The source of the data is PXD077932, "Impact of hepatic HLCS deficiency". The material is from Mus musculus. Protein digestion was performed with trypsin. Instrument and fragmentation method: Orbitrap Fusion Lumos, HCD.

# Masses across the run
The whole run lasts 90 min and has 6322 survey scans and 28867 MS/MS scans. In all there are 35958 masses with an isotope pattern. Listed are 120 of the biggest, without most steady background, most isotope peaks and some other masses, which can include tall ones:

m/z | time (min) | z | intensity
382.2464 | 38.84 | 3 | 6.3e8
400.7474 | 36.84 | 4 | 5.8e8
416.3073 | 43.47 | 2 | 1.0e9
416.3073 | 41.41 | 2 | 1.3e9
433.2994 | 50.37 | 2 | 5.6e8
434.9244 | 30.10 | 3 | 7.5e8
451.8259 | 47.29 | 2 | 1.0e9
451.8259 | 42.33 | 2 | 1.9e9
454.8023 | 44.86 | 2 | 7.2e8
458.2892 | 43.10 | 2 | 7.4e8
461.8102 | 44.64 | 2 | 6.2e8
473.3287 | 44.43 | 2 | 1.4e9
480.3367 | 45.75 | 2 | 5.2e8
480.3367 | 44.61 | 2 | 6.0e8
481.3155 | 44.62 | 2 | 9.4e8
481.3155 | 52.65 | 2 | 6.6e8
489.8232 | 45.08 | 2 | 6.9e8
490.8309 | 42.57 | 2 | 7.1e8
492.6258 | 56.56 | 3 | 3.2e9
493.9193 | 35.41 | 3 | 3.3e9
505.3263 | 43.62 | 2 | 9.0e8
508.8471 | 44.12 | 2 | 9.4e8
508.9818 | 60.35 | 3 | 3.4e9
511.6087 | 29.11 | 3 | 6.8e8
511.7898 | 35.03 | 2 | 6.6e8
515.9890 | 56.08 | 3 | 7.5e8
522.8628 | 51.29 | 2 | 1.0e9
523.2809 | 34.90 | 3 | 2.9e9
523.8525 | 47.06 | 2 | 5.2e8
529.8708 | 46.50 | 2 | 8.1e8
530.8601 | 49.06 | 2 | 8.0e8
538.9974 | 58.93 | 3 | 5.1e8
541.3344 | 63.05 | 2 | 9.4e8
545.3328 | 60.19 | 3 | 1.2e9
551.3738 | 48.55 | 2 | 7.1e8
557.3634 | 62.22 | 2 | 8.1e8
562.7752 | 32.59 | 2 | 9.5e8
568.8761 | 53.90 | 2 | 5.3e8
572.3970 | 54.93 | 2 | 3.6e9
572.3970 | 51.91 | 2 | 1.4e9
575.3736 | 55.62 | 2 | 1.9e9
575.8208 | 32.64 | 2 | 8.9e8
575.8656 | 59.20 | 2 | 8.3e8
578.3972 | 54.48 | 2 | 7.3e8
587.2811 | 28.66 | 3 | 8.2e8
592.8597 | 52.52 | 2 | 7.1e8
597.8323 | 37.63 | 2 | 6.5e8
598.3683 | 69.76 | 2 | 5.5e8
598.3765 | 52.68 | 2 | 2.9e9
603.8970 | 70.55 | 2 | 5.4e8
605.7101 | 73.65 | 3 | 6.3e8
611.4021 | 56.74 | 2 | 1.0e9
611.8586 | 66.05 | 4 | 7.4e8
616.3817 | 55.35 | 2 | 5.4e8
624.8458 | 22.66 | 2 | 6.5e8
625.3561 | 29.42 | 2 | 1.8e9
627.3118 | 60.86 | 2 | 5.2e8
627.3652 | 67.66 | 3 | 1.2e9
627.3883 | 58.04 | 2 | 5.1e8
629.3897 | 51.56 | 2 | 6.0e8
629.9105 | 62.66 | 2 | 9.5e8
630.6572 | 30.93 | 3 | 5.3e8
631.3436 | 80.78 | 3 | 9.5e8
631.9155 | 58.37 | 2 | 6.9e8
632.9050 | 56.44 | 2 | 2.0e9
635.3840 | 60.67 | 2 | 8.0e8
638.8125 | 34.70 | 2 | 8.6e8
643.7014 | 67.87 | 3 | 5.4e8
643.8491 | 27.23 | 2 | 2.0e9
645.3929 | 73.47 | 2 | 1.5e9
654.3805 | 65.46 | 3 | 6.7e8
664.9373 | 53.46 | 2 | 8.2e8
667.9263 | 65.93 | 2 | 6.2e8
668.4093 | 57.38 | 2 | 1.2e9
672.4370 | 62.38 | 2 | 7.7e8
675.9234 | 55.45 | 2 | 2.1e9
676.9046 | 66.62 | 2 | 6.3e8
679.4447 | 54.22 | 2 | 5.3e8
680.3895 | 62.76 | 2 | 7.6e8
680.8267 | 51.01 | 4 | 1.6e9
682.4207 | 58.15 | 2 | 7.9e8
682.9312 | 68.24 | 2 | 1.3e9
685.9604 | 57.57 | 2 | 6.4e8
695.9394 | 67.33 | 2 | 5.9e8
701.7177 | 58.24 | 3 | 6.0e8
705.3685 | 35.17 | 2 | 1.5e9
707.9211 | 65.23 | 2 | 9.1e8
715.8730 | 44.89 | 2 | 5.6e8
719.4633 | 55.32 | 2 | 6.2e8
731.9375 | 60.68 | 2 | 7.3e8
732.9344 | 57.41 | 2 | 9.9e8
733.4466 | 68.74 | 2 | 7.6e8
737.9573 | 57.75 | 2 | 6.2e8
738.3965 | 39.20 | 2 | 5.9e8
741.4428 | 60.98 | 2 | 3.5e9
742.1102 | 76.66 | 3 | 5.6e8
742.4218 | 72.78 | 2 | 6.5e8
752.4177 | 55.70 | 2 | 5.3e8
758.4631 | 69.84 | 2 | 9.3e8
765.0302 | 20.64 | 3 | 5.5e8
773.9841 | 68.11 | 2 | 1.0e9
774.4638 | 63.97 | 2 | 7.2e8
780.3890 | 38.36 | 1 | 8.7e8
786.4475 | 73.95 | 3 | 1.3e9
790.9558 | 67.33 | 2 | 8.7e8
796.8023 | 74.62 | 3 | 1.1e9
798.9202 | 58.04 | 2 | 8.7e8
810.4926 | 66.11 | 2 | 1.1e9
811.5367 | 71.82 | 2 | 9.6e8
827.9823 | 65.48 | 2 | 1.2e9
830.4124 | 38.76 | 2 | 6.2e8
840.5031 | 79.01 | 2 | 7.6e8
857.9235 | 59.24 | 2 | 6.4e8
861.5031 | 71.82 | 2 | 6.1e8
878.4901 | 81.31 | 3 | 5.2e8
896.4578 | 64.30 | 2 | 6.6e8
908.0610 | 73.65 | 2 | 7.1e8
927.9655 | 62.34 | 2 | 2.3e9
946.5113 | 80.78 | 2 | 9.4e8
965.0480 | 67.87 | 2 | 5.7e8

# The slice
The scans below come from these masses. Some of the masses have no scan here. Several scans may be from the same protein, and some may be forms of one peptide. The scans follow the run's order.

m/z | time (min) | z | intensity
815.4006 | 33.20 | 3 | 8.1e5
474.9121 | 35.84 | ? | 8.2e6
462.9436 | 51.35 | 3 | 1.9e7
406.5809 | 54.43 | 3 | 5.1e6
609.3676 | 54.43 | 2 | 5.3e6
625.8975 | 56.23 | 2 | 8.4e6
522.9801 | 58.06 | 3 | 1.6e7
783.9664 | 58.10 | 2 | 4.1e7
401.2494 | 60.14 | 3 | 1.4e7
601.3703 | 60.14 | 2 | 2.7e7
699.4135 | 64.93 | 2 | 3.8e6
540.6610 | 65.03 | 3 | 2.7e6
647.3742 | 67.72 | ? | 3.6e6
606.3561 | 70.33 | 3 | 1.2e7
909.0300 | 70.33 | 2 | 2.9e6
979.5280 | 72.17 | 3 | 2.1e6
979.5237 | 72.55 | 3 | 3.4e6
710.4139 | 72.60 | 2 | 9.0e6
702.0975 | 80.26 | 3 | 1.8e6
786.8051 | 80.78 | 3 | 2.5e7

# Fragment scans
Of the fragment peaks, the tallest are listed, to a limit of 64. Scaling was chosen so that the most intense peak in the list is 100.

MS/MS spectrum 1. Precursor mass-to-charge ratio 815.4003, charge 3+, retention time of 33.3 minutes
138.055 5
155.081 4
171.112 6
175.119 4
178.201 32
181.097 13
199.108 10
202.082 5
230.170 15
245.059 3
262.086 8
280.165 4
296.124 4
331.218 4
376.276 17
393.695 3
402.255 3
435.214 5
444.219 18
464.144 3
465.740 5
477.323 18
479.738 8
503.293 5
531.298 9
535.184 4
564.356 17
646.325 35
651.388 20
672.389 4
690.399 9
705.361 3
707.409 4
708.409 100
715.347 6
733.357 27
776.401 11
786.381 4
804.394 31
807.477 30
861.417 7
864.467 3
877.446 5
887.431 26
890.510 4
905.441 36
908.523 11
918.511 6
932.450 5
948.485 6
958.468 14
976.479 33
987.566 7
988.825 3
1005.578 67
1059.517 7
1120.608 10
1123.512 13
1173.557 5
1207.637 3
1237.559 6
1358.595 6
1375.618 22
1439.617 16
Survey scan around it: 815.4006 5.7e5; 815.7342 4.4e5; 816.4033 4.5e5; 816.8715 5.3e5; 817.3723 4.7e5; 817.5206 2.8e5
Peak assignments:
mz,ion
376.276,y1 +K(+229.16)
477.323,y2 +T
564.356,y3 +S
651.388,y4 +S
708.409,y5 +G
807.477,y6 +V
908.523,y7 +T
1005.578,y8 +P
503.293,y8++
1120.608,y9 +D
1207.637,y10 +S
331.218,b1 +(+229.16)-T
402.255,b2 +A
531.298,b3 +E
646.325,b4 +D
733.357,b5 +S
804.394,b6 +A
905.441,b7 +T
976.479,b8 +A
1123.512,b9 +M(+15.99)
1237.559,b10 +N
1439.617,b12 +SD
690.399,y5-H2O
890.510,y7-H2O
987.566,y8-H2O
715.347,b5-H2O
786.381,b6-H2O
887.431,b7-H2O
958.468,b8-H2O
1059.517,b9-CH4SO
1173.557,b10-CH4SO
1375.618,b12-CH4SO
705.361,a5
776.401,a6
877.446,a7
948.485,a8
171.112,internal PT-CO
181.097,internal PT-H2O
199.108,internal PT
202.082,internal NS
262.086,internal M(+15.99)N
464.144,internal M(+15.99)NSD
230.170,tag ion
Top hit: (+229.16)-TAEDSATAM(+15.99)NSDPTVGSSTK(+229.16) (near certain)
Source protein: RNA-binding protein 47 (Rbm47, Q91WT8)

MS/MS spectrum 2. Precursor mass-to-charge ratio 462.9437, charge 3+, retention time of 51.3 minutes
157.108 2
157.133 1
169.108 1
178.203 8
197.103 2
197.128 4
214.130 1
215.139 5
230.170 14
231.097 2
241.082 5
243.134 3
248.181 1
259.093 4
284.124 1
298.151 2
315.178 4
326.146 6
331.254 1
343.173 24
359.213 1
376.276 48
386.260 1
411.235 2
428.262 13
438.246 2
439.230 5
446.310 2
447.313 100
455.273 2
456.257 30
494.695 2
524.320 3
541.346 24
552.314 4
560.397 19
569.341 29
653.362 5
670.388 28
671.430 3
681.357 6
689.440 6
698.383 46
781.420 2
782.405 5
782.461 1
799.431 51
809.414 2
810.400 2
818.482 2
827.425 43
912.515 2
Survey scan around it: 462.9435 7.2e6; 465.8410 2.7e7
Peak assignments:
mz,ion
376.276,y1 +K(+229.16)
447.313,y2 +A
560.397,y3 +I
689.440,y4 +E
818.482,y5 +E
214.130,b2 +RG
343.173,b3 +E
456.257,b4 +I
569.341,b5 +L
698.383,b6 +E
827.425,b7 +E
671.430,y4-H2O
197.103,b2-NH3
326.146,b3-NH3
438.246,b4-H2O
439.230,b4-NH3
552.314,b5-NH3
681.357,b6-NH3
809.414,b7-H2O
810.400,b7-NH3
315.178,a3
428.262,a4
541.346,a5
670.388,a6
799.431,a7
215.139,internal EI-CO
231.097,internal EE-CO
241.082,internal EE-H2O
243.134,internal EI
259.093,internal EE
230.170,tag ion
Top hit: RGEILEEIAK(+229.16) (near certain)
Source protein: RNA-binding protein 47 (Rbm47, Q91WT8)

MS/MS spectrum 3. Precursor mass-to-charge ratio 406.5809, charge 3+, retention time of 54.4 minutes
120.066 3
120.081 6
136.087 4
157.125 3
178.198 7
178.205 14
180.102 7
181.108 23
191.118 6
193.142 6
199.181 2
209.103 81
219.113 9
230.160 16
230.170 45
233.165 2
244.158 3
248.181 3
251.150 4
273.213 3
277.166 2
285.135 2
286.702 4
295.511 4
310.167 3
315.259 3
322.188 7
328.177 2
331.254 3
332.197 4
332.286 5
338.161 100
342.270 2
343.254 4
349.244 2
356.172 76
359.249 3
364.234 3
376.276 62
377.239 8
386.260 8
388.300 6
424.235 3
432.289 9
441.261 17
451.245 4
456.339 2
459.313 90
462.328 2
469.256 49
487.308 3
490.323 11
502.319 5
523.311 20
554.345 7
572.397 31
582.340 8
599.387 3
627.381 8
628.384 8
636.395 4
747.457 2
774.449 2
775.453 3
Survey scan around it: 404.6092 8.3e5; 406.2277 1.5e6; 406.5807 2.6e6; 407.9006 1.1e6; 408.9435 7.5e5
Peak assignments:
mz,ion
376.276,y1 +K(+229.16)
523.311,y2 +M(+15.99)
636.395,y3 +L
209.103,b2 +HA
356.172,b3 +F
469.256,b4 +L
582.340,b5 +I
359.249,y1-NH3
459.313,y2-CH4SO
572.397,y3-CH4SO
338.161,b3-H2O
451.245,b4-H2O
181.108,a2
328.177,a3
441.261,a4
554.345,a5
191.118,internal AF-CO
219.113,internal AF
332.197,internal AFL
120.081,imm(F)
230.170,tag ion
Top hit: HAFLILM(+15.99)K(+229.16) (near certain)
Source protein: Cytochrome P450 2F2 (Cyp2f2, P33267)

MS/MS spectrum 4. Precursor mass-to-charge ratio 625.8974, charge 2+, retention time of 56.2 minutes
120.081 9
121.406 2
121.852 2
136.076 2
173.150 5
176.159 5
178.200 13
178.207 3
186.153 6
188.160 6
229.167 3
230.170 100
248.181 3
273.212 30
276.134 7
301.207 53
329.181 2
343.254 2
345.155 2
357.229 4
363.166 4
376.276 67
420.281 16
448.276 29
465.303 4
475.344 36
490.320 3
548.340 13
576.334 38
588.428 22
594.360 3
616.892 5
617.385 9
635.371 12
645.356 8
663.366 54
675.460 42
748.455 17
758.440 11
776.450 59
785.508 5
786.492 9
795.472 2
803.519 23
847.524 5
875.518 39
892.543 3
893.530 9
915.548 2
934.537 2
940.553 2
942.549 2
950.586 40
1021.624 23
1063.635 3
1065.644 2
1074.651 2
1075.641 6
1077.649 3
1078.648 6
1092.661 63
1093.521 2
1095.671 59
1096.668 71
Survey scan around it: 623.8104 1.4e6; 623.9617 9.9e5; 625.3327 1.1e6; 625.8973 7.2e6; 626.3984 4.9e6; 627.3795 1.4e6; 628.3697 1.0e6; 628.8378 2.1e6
Peak assignments:
mz,ion
376.276,y1 +K(+229.16)
475.344,y2 +V
588.428,y3 +L
675.460,y4 +S
803.519,y5 +Q
950.586,y6 +F
301.207,b1 +(+229.16)-A
448.276,b2 +F
576.334,b3 +Q
663.366,b4 +S
776.450,b5 +L
875.518,b6 +V
785.508,y5-H2O
786.492,y5-NH3
645.356,b4-H2O
758.440,b5-H2O
273.212,a1
420.281,a2
548.340,a3
635.371,a4
748.455,a5
847.524,a6
616.892,precursor-H2O++
617.385,precursor-NH3++
276.134,internal FQ
329.181,internal QSL
345.155,internal FQS-H2O
363.166,internal FQS
120.081,imm(F)
230.170,tag ion
Top hit: (+229.16)-AFQSLVK(+229.16) (near certain)
Source protein: Deoxyribonuclease-2-alpha (Dnase2, P56542)

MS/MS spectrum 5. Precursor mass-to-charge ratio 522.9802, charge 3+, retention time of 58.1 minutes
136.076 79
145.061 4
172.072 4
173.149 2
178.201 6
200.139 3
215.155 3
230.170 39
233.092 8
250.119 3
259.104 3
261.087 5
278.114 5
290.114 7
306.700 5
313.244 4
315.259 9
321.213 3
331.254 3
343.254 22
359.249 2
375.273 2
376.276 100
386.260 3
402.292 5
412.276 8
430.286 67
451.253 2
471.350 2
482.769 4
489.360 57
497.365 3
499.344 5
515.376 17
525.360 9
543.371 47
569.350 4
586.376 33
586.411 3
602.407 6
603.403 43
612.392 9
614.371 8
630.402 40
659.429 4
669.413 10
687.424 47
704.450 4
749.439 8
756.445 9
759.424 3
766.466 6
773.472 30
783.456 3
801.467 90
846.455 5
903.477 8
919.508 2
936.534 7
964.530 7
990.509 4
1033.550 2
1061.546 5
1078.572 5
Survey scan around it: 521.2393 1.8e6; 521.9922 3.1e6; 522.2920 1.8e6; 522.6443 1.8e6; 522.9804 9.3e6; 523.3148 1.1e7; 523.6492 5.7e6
Peak assignments:
mz,ion
376.276,y1 +K(+229.16)
489.360,y2 +L
603.403,y3 +N
766.466,y4 +Y
343.254,b1 +(+229.16)-L
430.286,b2 +S
543.371,b3 +I
630.402,b4 +S
687.424,b5 +G
801.467,b6 +N
964.530,b7 +Y
1078.572,b8 +N
359.249,y1-NH3
471.350,y2-H2O
586.376,y3-NH3
749.439,y4-NH3
412.276,b2-H2O
525.360,b3-H2O
612.392,b4-H2O
669.413,b5-H2O
783.456,b6-H2O
1061.546,b8-NH3
315.259,a1
402.292,a2
515.376,a3
602.407,a4
659.429,a5
773.472,a6
936.534,a7
145.061,internal SG
172.072,internal GN
250.119,internal NY-CO
259.104,internal SGN
278.114,internal NY
136.076,imm(Y)
230.170,tag ion
Top hit: (+229.16)-LSISGNYNLK(+229.16) (near certain)
Source protein: Alpha-1-antitrypsin 1-4 (Serpina1d, Q00897)

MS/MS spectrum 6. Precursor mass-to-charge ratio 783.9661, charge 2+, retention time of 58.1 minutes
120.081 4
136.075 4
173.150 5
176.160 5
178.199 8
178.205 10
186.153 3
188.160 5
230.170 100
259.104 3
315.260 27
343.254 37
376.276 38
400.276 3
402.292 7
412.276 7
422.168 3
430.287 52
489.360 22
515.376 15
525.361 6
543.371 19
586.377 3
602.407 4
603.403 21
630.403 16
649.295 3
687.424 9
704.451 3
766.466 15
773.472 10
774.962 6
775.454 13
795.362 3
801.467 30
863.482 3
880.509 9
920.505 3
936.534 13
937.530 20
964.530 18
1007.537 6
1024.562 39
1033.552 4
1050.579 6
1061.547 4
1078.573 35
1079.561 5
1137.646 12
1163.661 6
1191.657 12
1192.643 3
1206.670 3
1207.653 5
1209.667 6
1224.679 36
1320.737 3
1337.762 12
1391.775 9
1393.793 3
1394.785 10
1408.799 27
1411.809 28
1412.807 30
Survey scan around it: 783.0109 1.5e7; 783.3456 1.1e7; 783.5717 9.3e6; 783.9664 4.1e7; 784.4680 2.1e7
The same neutral mass as scan 5, in a different charge state and at about the same time. The peaks in common include that scan's b5, b6, b7, b8, y1, y2, y3 and y4.
Peak assignments:
mz,ion
376.276,y1 +K(+229.16)
489.360,y2 +L
603.403,y3 +N
766.466,y4 +Y
880.509,y5 +N
937.530,y6 +G
1024.562,y7 +S
1137.646,y8 +I
1224.679,y9 +S
343.254,b1 +(+229.16)-L
430.287,b2 +S
543.371,b3 +I
630.403,b4 +S
687.424,b5 +G
801.467,b6 +N
964.530,b7 +Y
1078.573,b8 +N
1191.657,b9 +L
586.377,y3-NH3
863.482,y5-NH3
920.505,y6-NH3
1007.537,y7-NH3
1206.670,y9-H2O
1207.653,y9-NH3
412.276,b2-H2O
525.361,b3-H2O
1061.547,b8-NH3
315.260,a1
402.292,a2
515.376,a3
602.407,a4
773.472,a6
936.534,a7
1050.579,a8
1163.661,a9
774.962,precursor-H2O++
775.454,precursor-NH3++
259.104,internal SGN
422.168,internal SGNY
136.075,imm(Y)
230.170,tag ion
Top hit: (+229.16)-LSISGNYNLK(+229.16) (near certain)
Source protein: Alpha-1-antitrypsin 1-4 (Serpina1d, Q00897)

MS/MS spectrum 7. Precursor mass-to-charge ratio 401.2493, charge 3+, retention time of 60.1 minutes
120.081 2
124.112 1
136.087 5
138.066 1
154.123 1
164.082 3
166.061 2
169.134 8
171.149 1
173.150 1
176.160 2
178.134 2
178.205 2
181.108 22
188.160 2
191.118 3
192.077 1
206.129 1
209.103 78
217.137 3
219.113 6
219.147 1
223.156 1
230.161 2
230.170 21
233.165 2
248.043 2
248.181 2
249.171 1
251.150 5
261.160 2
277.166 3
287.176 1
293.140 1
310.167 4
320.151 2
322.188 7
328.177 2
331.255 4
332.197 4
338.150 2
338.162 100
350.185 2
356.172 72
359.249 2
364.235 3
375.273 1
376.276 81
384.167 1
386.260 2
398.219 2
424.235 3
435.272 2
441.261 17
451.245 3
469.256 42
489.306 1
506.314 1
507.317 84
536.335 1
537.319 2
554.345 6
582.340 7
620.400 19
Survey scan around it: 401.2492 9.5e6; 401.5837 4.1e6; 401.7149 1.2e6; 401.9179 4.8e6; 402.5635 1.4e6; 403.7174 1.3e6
Against scan 3, the neutral mass is about 15.99 Da lighter. The peaks in common include that scan's b2, b3, b4, b5 and y1. Shifted by that mass: scan 3's y2 to 507.317, y3 to 620.400.
Peak assignments:
mz,ion
376.276,y1 +K(+229.16)
507.317,y2 +M
620.400,y3 +L
209.103,b2 +HA
356.172,b3 +F
469.256,b4 +L
582.340,b5 +I
359.249,y1-NH3
489.306,y2-H2O
338.162,b3-H2O
451.245,b4-H2O
181.108,a2
328.177,a3
441.261,a4
554.345,a5
191.118,internal AF-CO
219.113,internal AF
233.165,internal FL-CO
261.160,internal FL
332.197,internal AFL
120.081,imm(F)
230.170,tag ion
Top hit: HAFLILMK(+229.16) (near certain)
Source protein: Cytochrome P450 2F2 (Cyp2f2, P33267)

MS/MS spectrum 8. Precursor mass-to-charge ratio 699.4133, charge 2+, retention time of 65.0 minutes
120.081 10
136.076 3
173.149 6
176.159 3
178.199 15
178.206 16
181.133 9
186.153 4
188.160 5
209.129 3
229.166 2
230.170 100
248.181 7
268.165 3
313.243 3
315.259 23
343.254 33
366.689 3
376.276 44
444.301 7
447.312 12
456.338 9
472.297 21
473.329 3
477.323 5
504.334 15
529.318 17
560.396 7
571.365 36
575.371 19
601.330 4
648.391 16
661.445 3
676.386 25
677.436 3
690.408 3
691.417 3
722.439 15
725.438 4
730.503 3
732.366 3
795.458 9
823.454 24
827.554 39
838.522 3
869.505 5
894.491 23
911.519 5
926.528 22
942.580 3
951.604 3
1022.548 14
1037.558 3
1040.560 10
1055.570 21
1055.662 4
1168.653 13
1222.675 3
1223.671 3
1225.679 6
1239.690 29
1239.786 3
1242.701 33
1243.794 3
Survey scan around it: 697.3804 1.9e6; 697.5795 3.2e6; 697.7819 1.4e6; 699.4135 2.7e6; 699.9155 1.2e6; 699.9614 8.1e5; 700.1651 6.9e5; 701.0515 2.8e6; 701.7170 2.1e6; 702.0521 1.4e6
Peak assignments:
mz,ion
376.276,y1 +K(+229.16)
504.334,y2 +Q
575.371,y3 +A
722.439,y4 +F
869.505,y5 +F
926.528,y6 +G
1055.570,y7 +E
343.254,b1 +(+229.16)-L
472.297,b2 +E
529.318,b3 +G
676.386,b4 +F
823.454,b5 +F
894.491,b6 +A
1022.548,b7 +Q
1037.558,y7-H2O
315.259,a1
444.301,a2
648.391,a4
795.458,a5
690.408,precursor-H2O++
120.081,imm(F)
230.170,tag ion
Top hit: (+229.16)-LEGFFAQK(+229.16) (near certain)
Source protein: Deoxyribonuclease-2-alpha (Dnase2, P56542)
Another precursor seems to contribute: (+229.16)-LLDPGIIAK(+229.16)/2 at m/z 699.46, with y2 447.312, b2 456.338, y3 560.396, b3 571.365, b5 725.438, y5 730.503, y6 827.554, b6 838.522, y7 942.580, b7 951.604, y8 1055.662

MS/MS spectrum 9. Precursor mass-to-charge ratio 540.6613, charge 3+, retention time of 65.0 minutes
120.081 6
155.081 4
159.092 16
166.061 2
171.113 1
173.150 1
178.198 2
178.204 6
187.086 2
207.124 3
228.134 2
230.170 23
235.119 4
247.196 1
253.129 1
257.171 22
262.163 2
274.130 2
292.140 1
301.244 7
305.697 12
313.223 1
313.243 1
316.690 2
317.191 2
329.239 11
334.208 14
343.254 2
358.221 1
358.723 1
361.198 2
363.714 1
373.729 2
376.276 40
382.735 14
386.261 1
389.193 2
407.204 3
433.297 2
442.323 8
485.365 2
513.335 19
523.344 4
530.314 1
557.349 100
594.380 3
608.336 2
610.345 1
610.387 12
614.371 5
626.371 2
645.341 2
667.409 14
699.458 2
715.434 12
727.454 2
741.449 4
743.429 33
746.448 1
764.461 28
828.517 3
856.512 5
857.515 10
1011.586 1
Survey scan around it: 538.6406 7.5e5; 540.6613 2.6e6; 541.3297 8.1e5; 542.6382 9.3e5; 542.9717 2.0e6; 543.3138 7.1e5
Peak assignments:
mz,ion
376.276,y1 +K(+229.16)
513.335,y2 +H
257.171,y2++
610.387,y3 +P
305.697,y3++
667.409,y4 +G
334.208,y4++
764.461,y5 +P
382.735,y5++
329.239,b1 +(+229.16)-V
442.323,b2 +L
557.349,b3 +D
743.429,b4 +W
856.512,b5 +I
301.244,a1
715.434,a4
828.517,a5
155.081,internal PG
207.124,internal PH-CO
235.119,internal PH
292.140,internal GPH
389.193,internal PGPH
159.092,imm(W)
230.170,tag ion
Top hit: (+229.16)-VLDWIPGPHK(+229.16) (near certain)
Source protein: Cytochrome P450 2F2 (Cyp2f2, P33267)

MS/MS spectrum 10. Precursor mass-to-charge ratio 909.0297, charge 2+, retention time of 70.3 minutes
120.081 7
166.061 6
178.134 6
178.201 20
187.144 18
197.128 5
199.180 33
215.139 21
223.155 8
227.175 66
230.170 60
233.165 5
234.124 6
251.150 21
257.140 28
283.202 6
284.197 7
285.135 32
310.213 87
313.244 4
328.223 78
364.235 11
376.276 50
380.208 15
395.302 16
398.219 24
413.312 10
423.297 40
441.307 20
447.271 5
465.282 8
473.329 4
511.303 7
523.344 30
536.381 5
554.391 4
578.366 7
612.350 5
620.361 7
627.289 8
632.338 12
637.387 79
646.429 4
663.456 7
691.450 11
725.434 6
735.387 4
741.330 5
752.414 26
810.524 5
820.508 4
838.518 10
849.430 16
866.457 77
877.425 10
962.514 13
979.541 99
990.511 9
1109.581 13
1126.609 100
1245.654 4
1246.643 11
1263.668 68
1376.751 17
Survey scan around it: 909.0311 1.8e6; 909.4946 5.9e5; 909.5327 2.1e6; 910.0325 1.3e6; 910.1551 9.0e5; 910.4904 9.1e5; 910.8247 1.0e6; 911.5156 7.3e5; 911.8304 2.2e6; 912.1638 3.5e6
Peak assignments:
mz,ion
376.276,y1 +K(+229.16)
523.344,y2 +F
637.387,y3 +N
752.414,y4 +D
866.457,y5 +N
979.541,y6 +I
1126.609,y7 +F
1263.668,y8 +H
632.338,y8++
1376.751,y9 +I
227.175,b2 +LL
328.223,b3 +T
441.307,b4 +I
554.391,b5 +I
691.450,b6 +H
838.518,b7 +F
620.361,y3-NH3
735.387,y4-NH3
849.430,y5-NH3
962.514,y6-NH3
1109.581,y7-NH3
1245.654,y8-H2O
1246.643,y8-NH3
310.213,b3-H2O
423.297,b4-H2O
536.381,b5-H2O
820.508,b7-H2O
199.180,a2
413.312,a4
663.456,a6
810.524,a7
187.144,internal LT-CO
197.128,internal LT-H2O
215.139,internal LT
223.155,internal IH-CO
251.150,internal IH
257.140,internal HF-CO
285.135,internal HF
364.235,internal IIH
398.219,internal IHF
465.282,internal TIIH
511.303,internal IIHF
120.081,imm(F)
230.170,tag ion
Top hit: LLTIIHFINDNFK(+229.16) (near certain)
Source protein: Cytochrome P450 2F2 (Cyp2f2, P33267)

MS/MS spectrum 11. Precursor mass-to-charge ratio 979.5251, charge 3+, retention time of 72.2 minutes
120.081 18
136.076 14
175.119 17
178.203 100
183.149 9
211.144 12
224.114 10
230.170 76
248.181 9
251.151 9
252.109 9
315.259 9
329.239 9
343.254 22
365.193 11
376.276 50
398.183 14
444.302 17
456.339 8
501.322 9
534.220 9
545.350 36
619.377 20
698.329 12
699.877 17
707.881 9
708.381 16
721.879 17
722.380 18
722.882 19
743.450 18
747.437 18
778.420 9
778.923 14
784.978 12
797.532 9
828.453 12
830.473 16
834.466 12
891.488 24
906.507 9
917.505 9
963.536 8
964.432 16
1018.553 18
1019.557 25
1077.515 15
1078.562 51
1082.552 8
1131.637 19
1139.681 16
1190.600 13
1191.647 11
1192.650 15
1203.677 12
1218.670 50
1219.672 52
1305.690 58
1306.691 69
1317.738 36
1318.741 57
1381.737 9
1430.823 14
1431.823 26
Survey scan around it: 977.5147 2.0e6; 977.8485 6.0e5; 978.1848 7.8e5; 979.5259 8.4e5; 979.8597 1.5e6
Peak assignments:
mz,ion
175.119,y1 +R
747.437,y7
834.466,y8 +S
1082.552,y10 +TM(+15.99)
1381.737,y13 +VSL
343.254,b1 +(+229.16)-L
444.302,b2 +T
545.350,b3 +T
743.450,b5 +PT
906.507,b6 +Y
963.536,b7 +G
1078.562,b8 +D
1191.647,b9 +L
1305.690,b10 +N
721.879,b11++ +H
778.420,b12++ +L
917.505,y9-CH4SO
1018.553,y10-CH4SO
1131.637,y11-CH4SO
1218.670,y12-CH4SO
1317.738,y13-CH4SO
1430.823,y14-CH4SO
315.259,a1
365.193,internal LNH
534.220,internal PTYGD
136.076,imm(Y)
230.170,tag ion
722.380,b11++ iso1
722.882,b11++ iso2
778.923,b12++ iso1
1192.650,b9 iso1
1219.672,y12-CH4SO iso1
1306.691,b10 iso1
1318.741,y13-CH4SO iso1
Top hit: (+229.16)-LTTPTYGDLNHLVSLTM(+15.99)SGITTSLR (near certain)
Source protein: Tubulin beta-1 chain (Tubb1, A2AQ07)

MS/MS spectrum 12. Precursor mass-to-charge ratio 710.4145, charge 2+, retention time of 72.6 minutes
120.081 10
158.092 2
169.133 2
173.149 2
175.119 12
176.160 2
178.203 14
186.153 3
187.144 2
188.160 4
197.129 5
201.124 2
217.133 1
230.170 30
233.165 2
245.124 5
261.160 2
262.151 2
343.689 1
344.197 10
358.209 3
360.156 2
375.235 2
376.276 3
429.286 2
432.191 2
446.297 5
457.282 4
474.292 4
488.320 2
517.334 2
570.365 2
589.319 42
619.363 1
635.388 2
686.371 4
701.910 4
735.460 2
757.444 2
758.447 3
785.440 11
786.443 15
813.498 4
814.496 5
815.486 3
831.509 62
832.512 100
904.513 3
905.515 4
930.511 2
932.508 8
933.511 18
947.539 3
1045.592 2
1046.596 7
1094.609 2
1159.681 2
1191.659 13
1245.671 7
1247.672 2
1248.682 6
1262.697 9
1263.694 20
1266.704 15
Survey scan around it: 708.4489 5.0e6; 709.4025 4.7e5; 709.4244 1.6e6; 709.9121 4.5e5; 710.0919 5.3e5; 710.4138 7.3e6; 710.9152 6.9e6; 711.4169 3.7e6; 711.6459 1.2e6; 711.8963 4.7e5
Peak assignments:
mz,ion
175.119,y1 +R
262.151,y2 +S
375.235,y3 +L
488.320,y4 +I
635.388,y5 +F
831.509,y7 +PV
474.292,b2 +(+229.16)-PF
589.319,b3 +D
686.371,b4 +P
785.440,b5 +V
932.508,b6 +F
1045.592,b7 +I
158.092,y1-NH3
245.124,y2-NH3
358.209,y3-NH3
813.498,y7-H2O
446.297,a2
757.444,a5
904.513,a6
344.197,internal PVF
360.156,internal FDP
457.282,internal PVFI
570.365,internal PVFIL
120.081,imm(F)
230.170,tag ion
Top hit: (+229.16)-PFDPVFILSR (near certain)
Source protein: Cytochrome P450 2F2 (Cyp2f2, P33267)

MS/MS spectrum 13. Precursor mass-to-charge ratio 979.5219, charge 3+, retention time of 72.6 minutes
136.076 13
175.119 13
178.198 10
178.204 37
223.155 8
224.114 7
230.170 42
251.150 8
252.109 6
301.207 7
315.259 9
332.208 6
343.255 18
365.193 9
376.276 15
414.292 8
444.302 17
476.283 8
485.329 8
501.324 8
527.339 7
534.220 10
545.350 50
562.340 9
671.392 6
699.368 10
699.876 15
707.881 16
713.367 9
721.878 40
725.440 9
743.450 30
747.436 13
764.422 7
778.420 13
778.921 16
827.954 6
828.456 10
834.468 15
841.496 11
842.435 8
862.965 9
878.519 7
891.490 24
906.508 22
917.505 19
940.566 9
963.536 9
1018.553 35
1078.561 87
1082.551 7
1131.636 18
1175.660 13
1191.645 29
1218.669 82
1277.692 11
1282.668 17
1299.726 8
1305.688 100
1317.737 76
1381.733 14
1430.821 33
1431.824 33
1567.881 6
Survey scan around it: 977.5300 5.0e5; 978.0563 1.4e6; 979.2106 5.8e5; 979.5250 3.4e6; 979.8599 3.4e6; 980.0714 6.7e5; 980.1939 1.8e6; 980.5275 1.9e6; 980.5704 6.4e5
Same precursor as scan 11 and at about the same time. Recurring here: scan 11's b10, b11++, b12++, y1, y7, y8, y10 and y13.
Peak assignments:
mz,ion
175.119,y1 +R
476.283,y4 +TSL
747.436,y7 +GIT
834.468,y8 +S
1082.551,y10 +TM(+15.99)
1282.668,y12 +SL
1381.733,y13 +V
343.255,b1 +(+229.16)-L
444.302,b2 +T
545.350,b3 +T
743.450,b5 +PT
906.508,b6 +Y
963.536,b7 +G
1078.561,b8 +D
1191.645,b9 +L
1305.688,b10 +N
721.878,b11++ +H
778.420,b12++ +L
827.954,b13++ +V
917.505,y9-CH4SO
1018.553,y10-CH4SO
1131.636,y11-CH4SO
1218.669,y12-CH4SO
1317.737,y13-CH4SO
1430.821,y14-CH4SO
1567.881,y15-CH4SO
527.339,b3-H2O
725.440,b5-H2O
713.367,b11-NH3++
862.965,b14-NH3++
315.259,a1
878.519,a6
1277.692,a10
223.155,internal HL-CO
224.114,internal NH-CO
251.150,internal HL
252.109,internal NH
365.193,internal LNH
534.220,internal PTYGD
136.076,imm(Y)
230.170,tag ion
778.921,b12++ iso1
828.456,b13++ iso1
1431.824,y14-CH4SO iso1
Top hit: (+229.16)-LTTPTYGDLNHLVSLTM(+15.99)SGITTSLR (near certain)
Source protein: Tubulin beta-1 chain (Tubb1, A2AQ07)

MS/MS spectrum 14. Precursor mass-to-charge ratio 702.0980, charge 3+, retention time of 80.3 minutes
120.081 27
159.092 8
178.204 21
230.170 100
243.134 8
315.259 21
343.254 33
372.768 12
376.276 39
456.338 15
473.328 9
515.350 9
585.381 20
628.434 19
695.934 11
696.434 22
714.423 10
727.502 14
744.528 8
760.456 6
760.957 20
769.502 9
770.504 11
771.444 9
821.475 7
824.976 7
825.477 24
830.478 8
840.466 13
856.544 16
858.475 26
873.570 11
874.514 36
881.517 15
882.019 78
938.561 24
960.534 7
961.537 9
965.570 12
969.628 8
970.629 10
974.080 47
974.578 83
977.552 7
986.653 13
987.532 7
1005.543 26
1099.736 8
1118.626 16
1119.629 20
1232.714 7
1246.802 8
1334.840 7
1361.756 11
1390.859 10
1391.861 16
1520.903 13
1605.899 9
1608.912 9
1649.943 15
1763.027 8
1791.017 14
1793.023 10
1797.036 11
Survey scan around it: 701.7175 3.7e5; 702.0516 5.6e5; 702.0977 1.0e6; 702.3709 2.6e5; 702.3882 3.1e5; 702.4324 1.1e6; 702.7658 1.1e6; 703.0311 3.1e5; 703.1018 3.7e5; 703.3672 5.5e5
Peak assignments:
mz,ion
376.276,y1 +K(+229.16)
744.528,y4 +VLR
372.768,y4++
873.570,y5 +E
986.653,y6 +L
1099.736,y7 +L
1246.802,y8 +F
1390.859,y10 +GS
695.934,y10++
760.456,y11++ +E
824.976,y12++ +E
881.517,y13++ +L
343.254,b1 +(+229.16)-I
456.338,b2 +L
585.381,b3 +E
714.423,b4 +E
771.444,b5 +G
858.475,b6 +S
1005.543,b7 +F
1118.626,b8 +L
515.350,y2-NH3
628.434,y3-NH3
727.502,y4-NH3
856.544,y5-NH3
969.628,y6-NH3
840.466,b6-H2O
987.532,b7-H2O
315.259,a1
830.478,a6
977.552,a7
243.134,internal LE
120.081,imm(F)
230.170,tag ion
1119.629,b8 iso1
Top hit: (+229.16)-ILEEGSFLLEVLRK(+229.16) (near certain)
Source protein: Cytochrome P450 2F2 (Cyp2f2, P33267)

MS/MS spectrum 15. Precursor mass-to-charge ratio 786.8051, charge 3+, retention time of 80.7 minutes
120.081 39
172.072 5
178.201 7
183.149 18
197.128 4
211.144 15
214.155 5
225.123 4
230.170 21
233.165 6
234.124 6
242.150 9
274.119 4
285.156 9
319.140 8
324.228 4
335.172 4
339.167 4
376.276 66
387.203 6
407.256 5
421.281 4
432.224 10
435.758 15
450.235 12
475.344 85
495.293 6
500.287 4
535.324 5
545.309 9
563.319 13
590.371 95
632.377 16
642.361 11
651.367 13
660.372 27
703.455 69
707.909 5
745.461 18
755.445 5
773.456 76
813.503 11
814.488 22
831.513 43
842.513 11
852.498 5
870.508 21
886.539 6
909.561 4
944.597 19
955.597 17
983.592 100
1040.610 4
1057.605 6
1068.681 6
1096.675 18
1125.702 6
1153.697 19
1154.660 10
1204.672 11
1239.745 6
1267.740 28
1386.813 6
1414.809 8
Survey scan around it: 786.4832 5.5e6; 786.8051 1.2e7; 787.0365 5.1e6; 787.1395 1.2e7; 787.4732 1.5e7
Peak assignments:
mz,ion
376.276,y1 +K(+229.16)
475.344,y2 +V
590.371,y3 +D
703.455,y4 +I
831.513,y5 +Q
944.597,y6 +L
211.144,b2 +LP
563.319,b6
660.372,b7 +P
773.456,b8 +L
870.508,b9 +P
983.592,b10 +I
1096.675,b11 +I
1153.697,b12 +G
1267.740,b13 +N
1414.809,b14 +F
813.503,y5-H2O
814.488,y5-NH3
407.256,y5-H2O++
545.309,b6-H2O
642.361,b7-H2O
755.445,b8-H2O
852.498,b9-H2O
183.149,a2
535.324,a6
632.377,a7
745.461,a8
842.513,a9
955.597,a10
1068.681,a11
1125.702,a12
1239.745,a13
1386.813,a14
172.072,internal GN
214.155,internal LQ-CO
242.150,internal LQ
285.156,internal IGN
319.140,internal GNF
324.228,internal LPI
421.281,internal PLPI
432.224,internal IGNF
450.235,internal PPGPT
495.293,internal PIIGN
120.081,imm(F)
230.170,tag ion
Top hit: LPPGPTPLPIIGNFLQIDVK(+229.16) (very likely); or PLPGPTPLPIIGNFLQIDVK(+229.16) (long shot)
Source protein: Cytochrome P450 2C29 (Cyp2c29, Q64458)

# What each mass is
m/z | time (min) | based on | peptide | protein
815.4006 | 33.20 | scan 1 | (+229.16)-TAEDSATAM(+15.99)NSDPTVGSSTK(+229.16) | Rbm47
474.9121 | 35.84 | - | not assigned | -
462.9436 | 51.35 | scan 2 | RGEILEEIAK(+229.16) | Rbm47
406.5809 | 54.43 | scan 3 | HAFLILM(+15.99)K(+229.16) | Cyp2f2
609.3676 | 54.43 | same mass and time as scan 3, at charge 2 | HAFLILM(+15.99)K(+229.16) | Cyp2f2
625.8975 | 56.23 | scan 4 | (+229.16)-AFQSLVK(+229.16) | Dnase2
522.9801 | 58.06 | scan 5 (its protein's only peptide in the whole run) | (+229.16)-LSISGNYNLK(+229.16) | Serpina1d (rests on one peptide)
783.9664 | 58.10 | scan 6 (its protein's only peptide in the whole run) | (+229.16)-LSISGNYNLK(+229.16) | Serpina1d (rests on one peptide)
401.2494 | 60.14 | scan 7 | HAFLILMK(+229.16) | Cyp2f2
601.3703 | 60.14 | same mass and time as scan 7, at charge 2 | HAFLILMK(+229.16) | Cyp2f2
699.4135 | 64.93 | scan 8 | (+229.16)-LEGFFAQK(+229.16) | Dnase2
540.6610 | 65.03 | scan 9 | (+229.16)-VLDWIPGPHK(+229.16) | Cyp2f2
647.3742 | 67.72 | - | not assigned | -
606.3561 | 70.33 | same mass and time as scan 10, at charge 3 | LLTIIHFINDNFK(+229.16) | Cyp2f2
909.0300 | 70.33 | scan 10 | LLTIIHFINDNFK(+229.16) | Cyp2f2
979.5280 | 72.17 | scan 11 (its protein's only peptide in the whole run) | (+229.16)-LTTPTYGDLNHLVSLTM(+15.99)SGITTSLR | Tubb1 (rests on one peptide)
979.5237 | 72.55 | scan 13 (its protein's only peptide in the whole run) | (+229.16)-LTTPTYGDLNHLVSLTM(+15.99)SGITTSLR | Tubb1 (rests on one peptide)
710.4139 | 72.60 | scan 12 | (+229.16)-PFDPVFILSR | Cyp2f2
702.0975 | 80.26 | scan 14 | (+229.16)-ILEEGSFLLEVLRK(+229.16) | Cyp2f2
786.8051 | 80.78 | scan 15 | LPPGPTPLPIIGNFLQIDVK(+229.16) | Cyp2c29

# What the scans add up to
- Scans 1 and 2: 2 peptides of RNA-binding protein 47 (Rbm47, Q91WT8). These scans cover residues 2-21 and 164-173 of its 590 residues.
- Scans 3, 7, 9, 10, 12 and 14: 5 peptides of Cytochrome P450 2F2 (Cyp2f2, P33267). These scans cover residues 146-159, 164-173, 195-207, 223-232 and 309-316 of its 491 residues.
- Scans 4 and 8: 2 peptides of Deoxyribonuclease-2-alpha (Dnase2, P56542). These scans cover residues 188-195 and 338-344 of its 353 residues.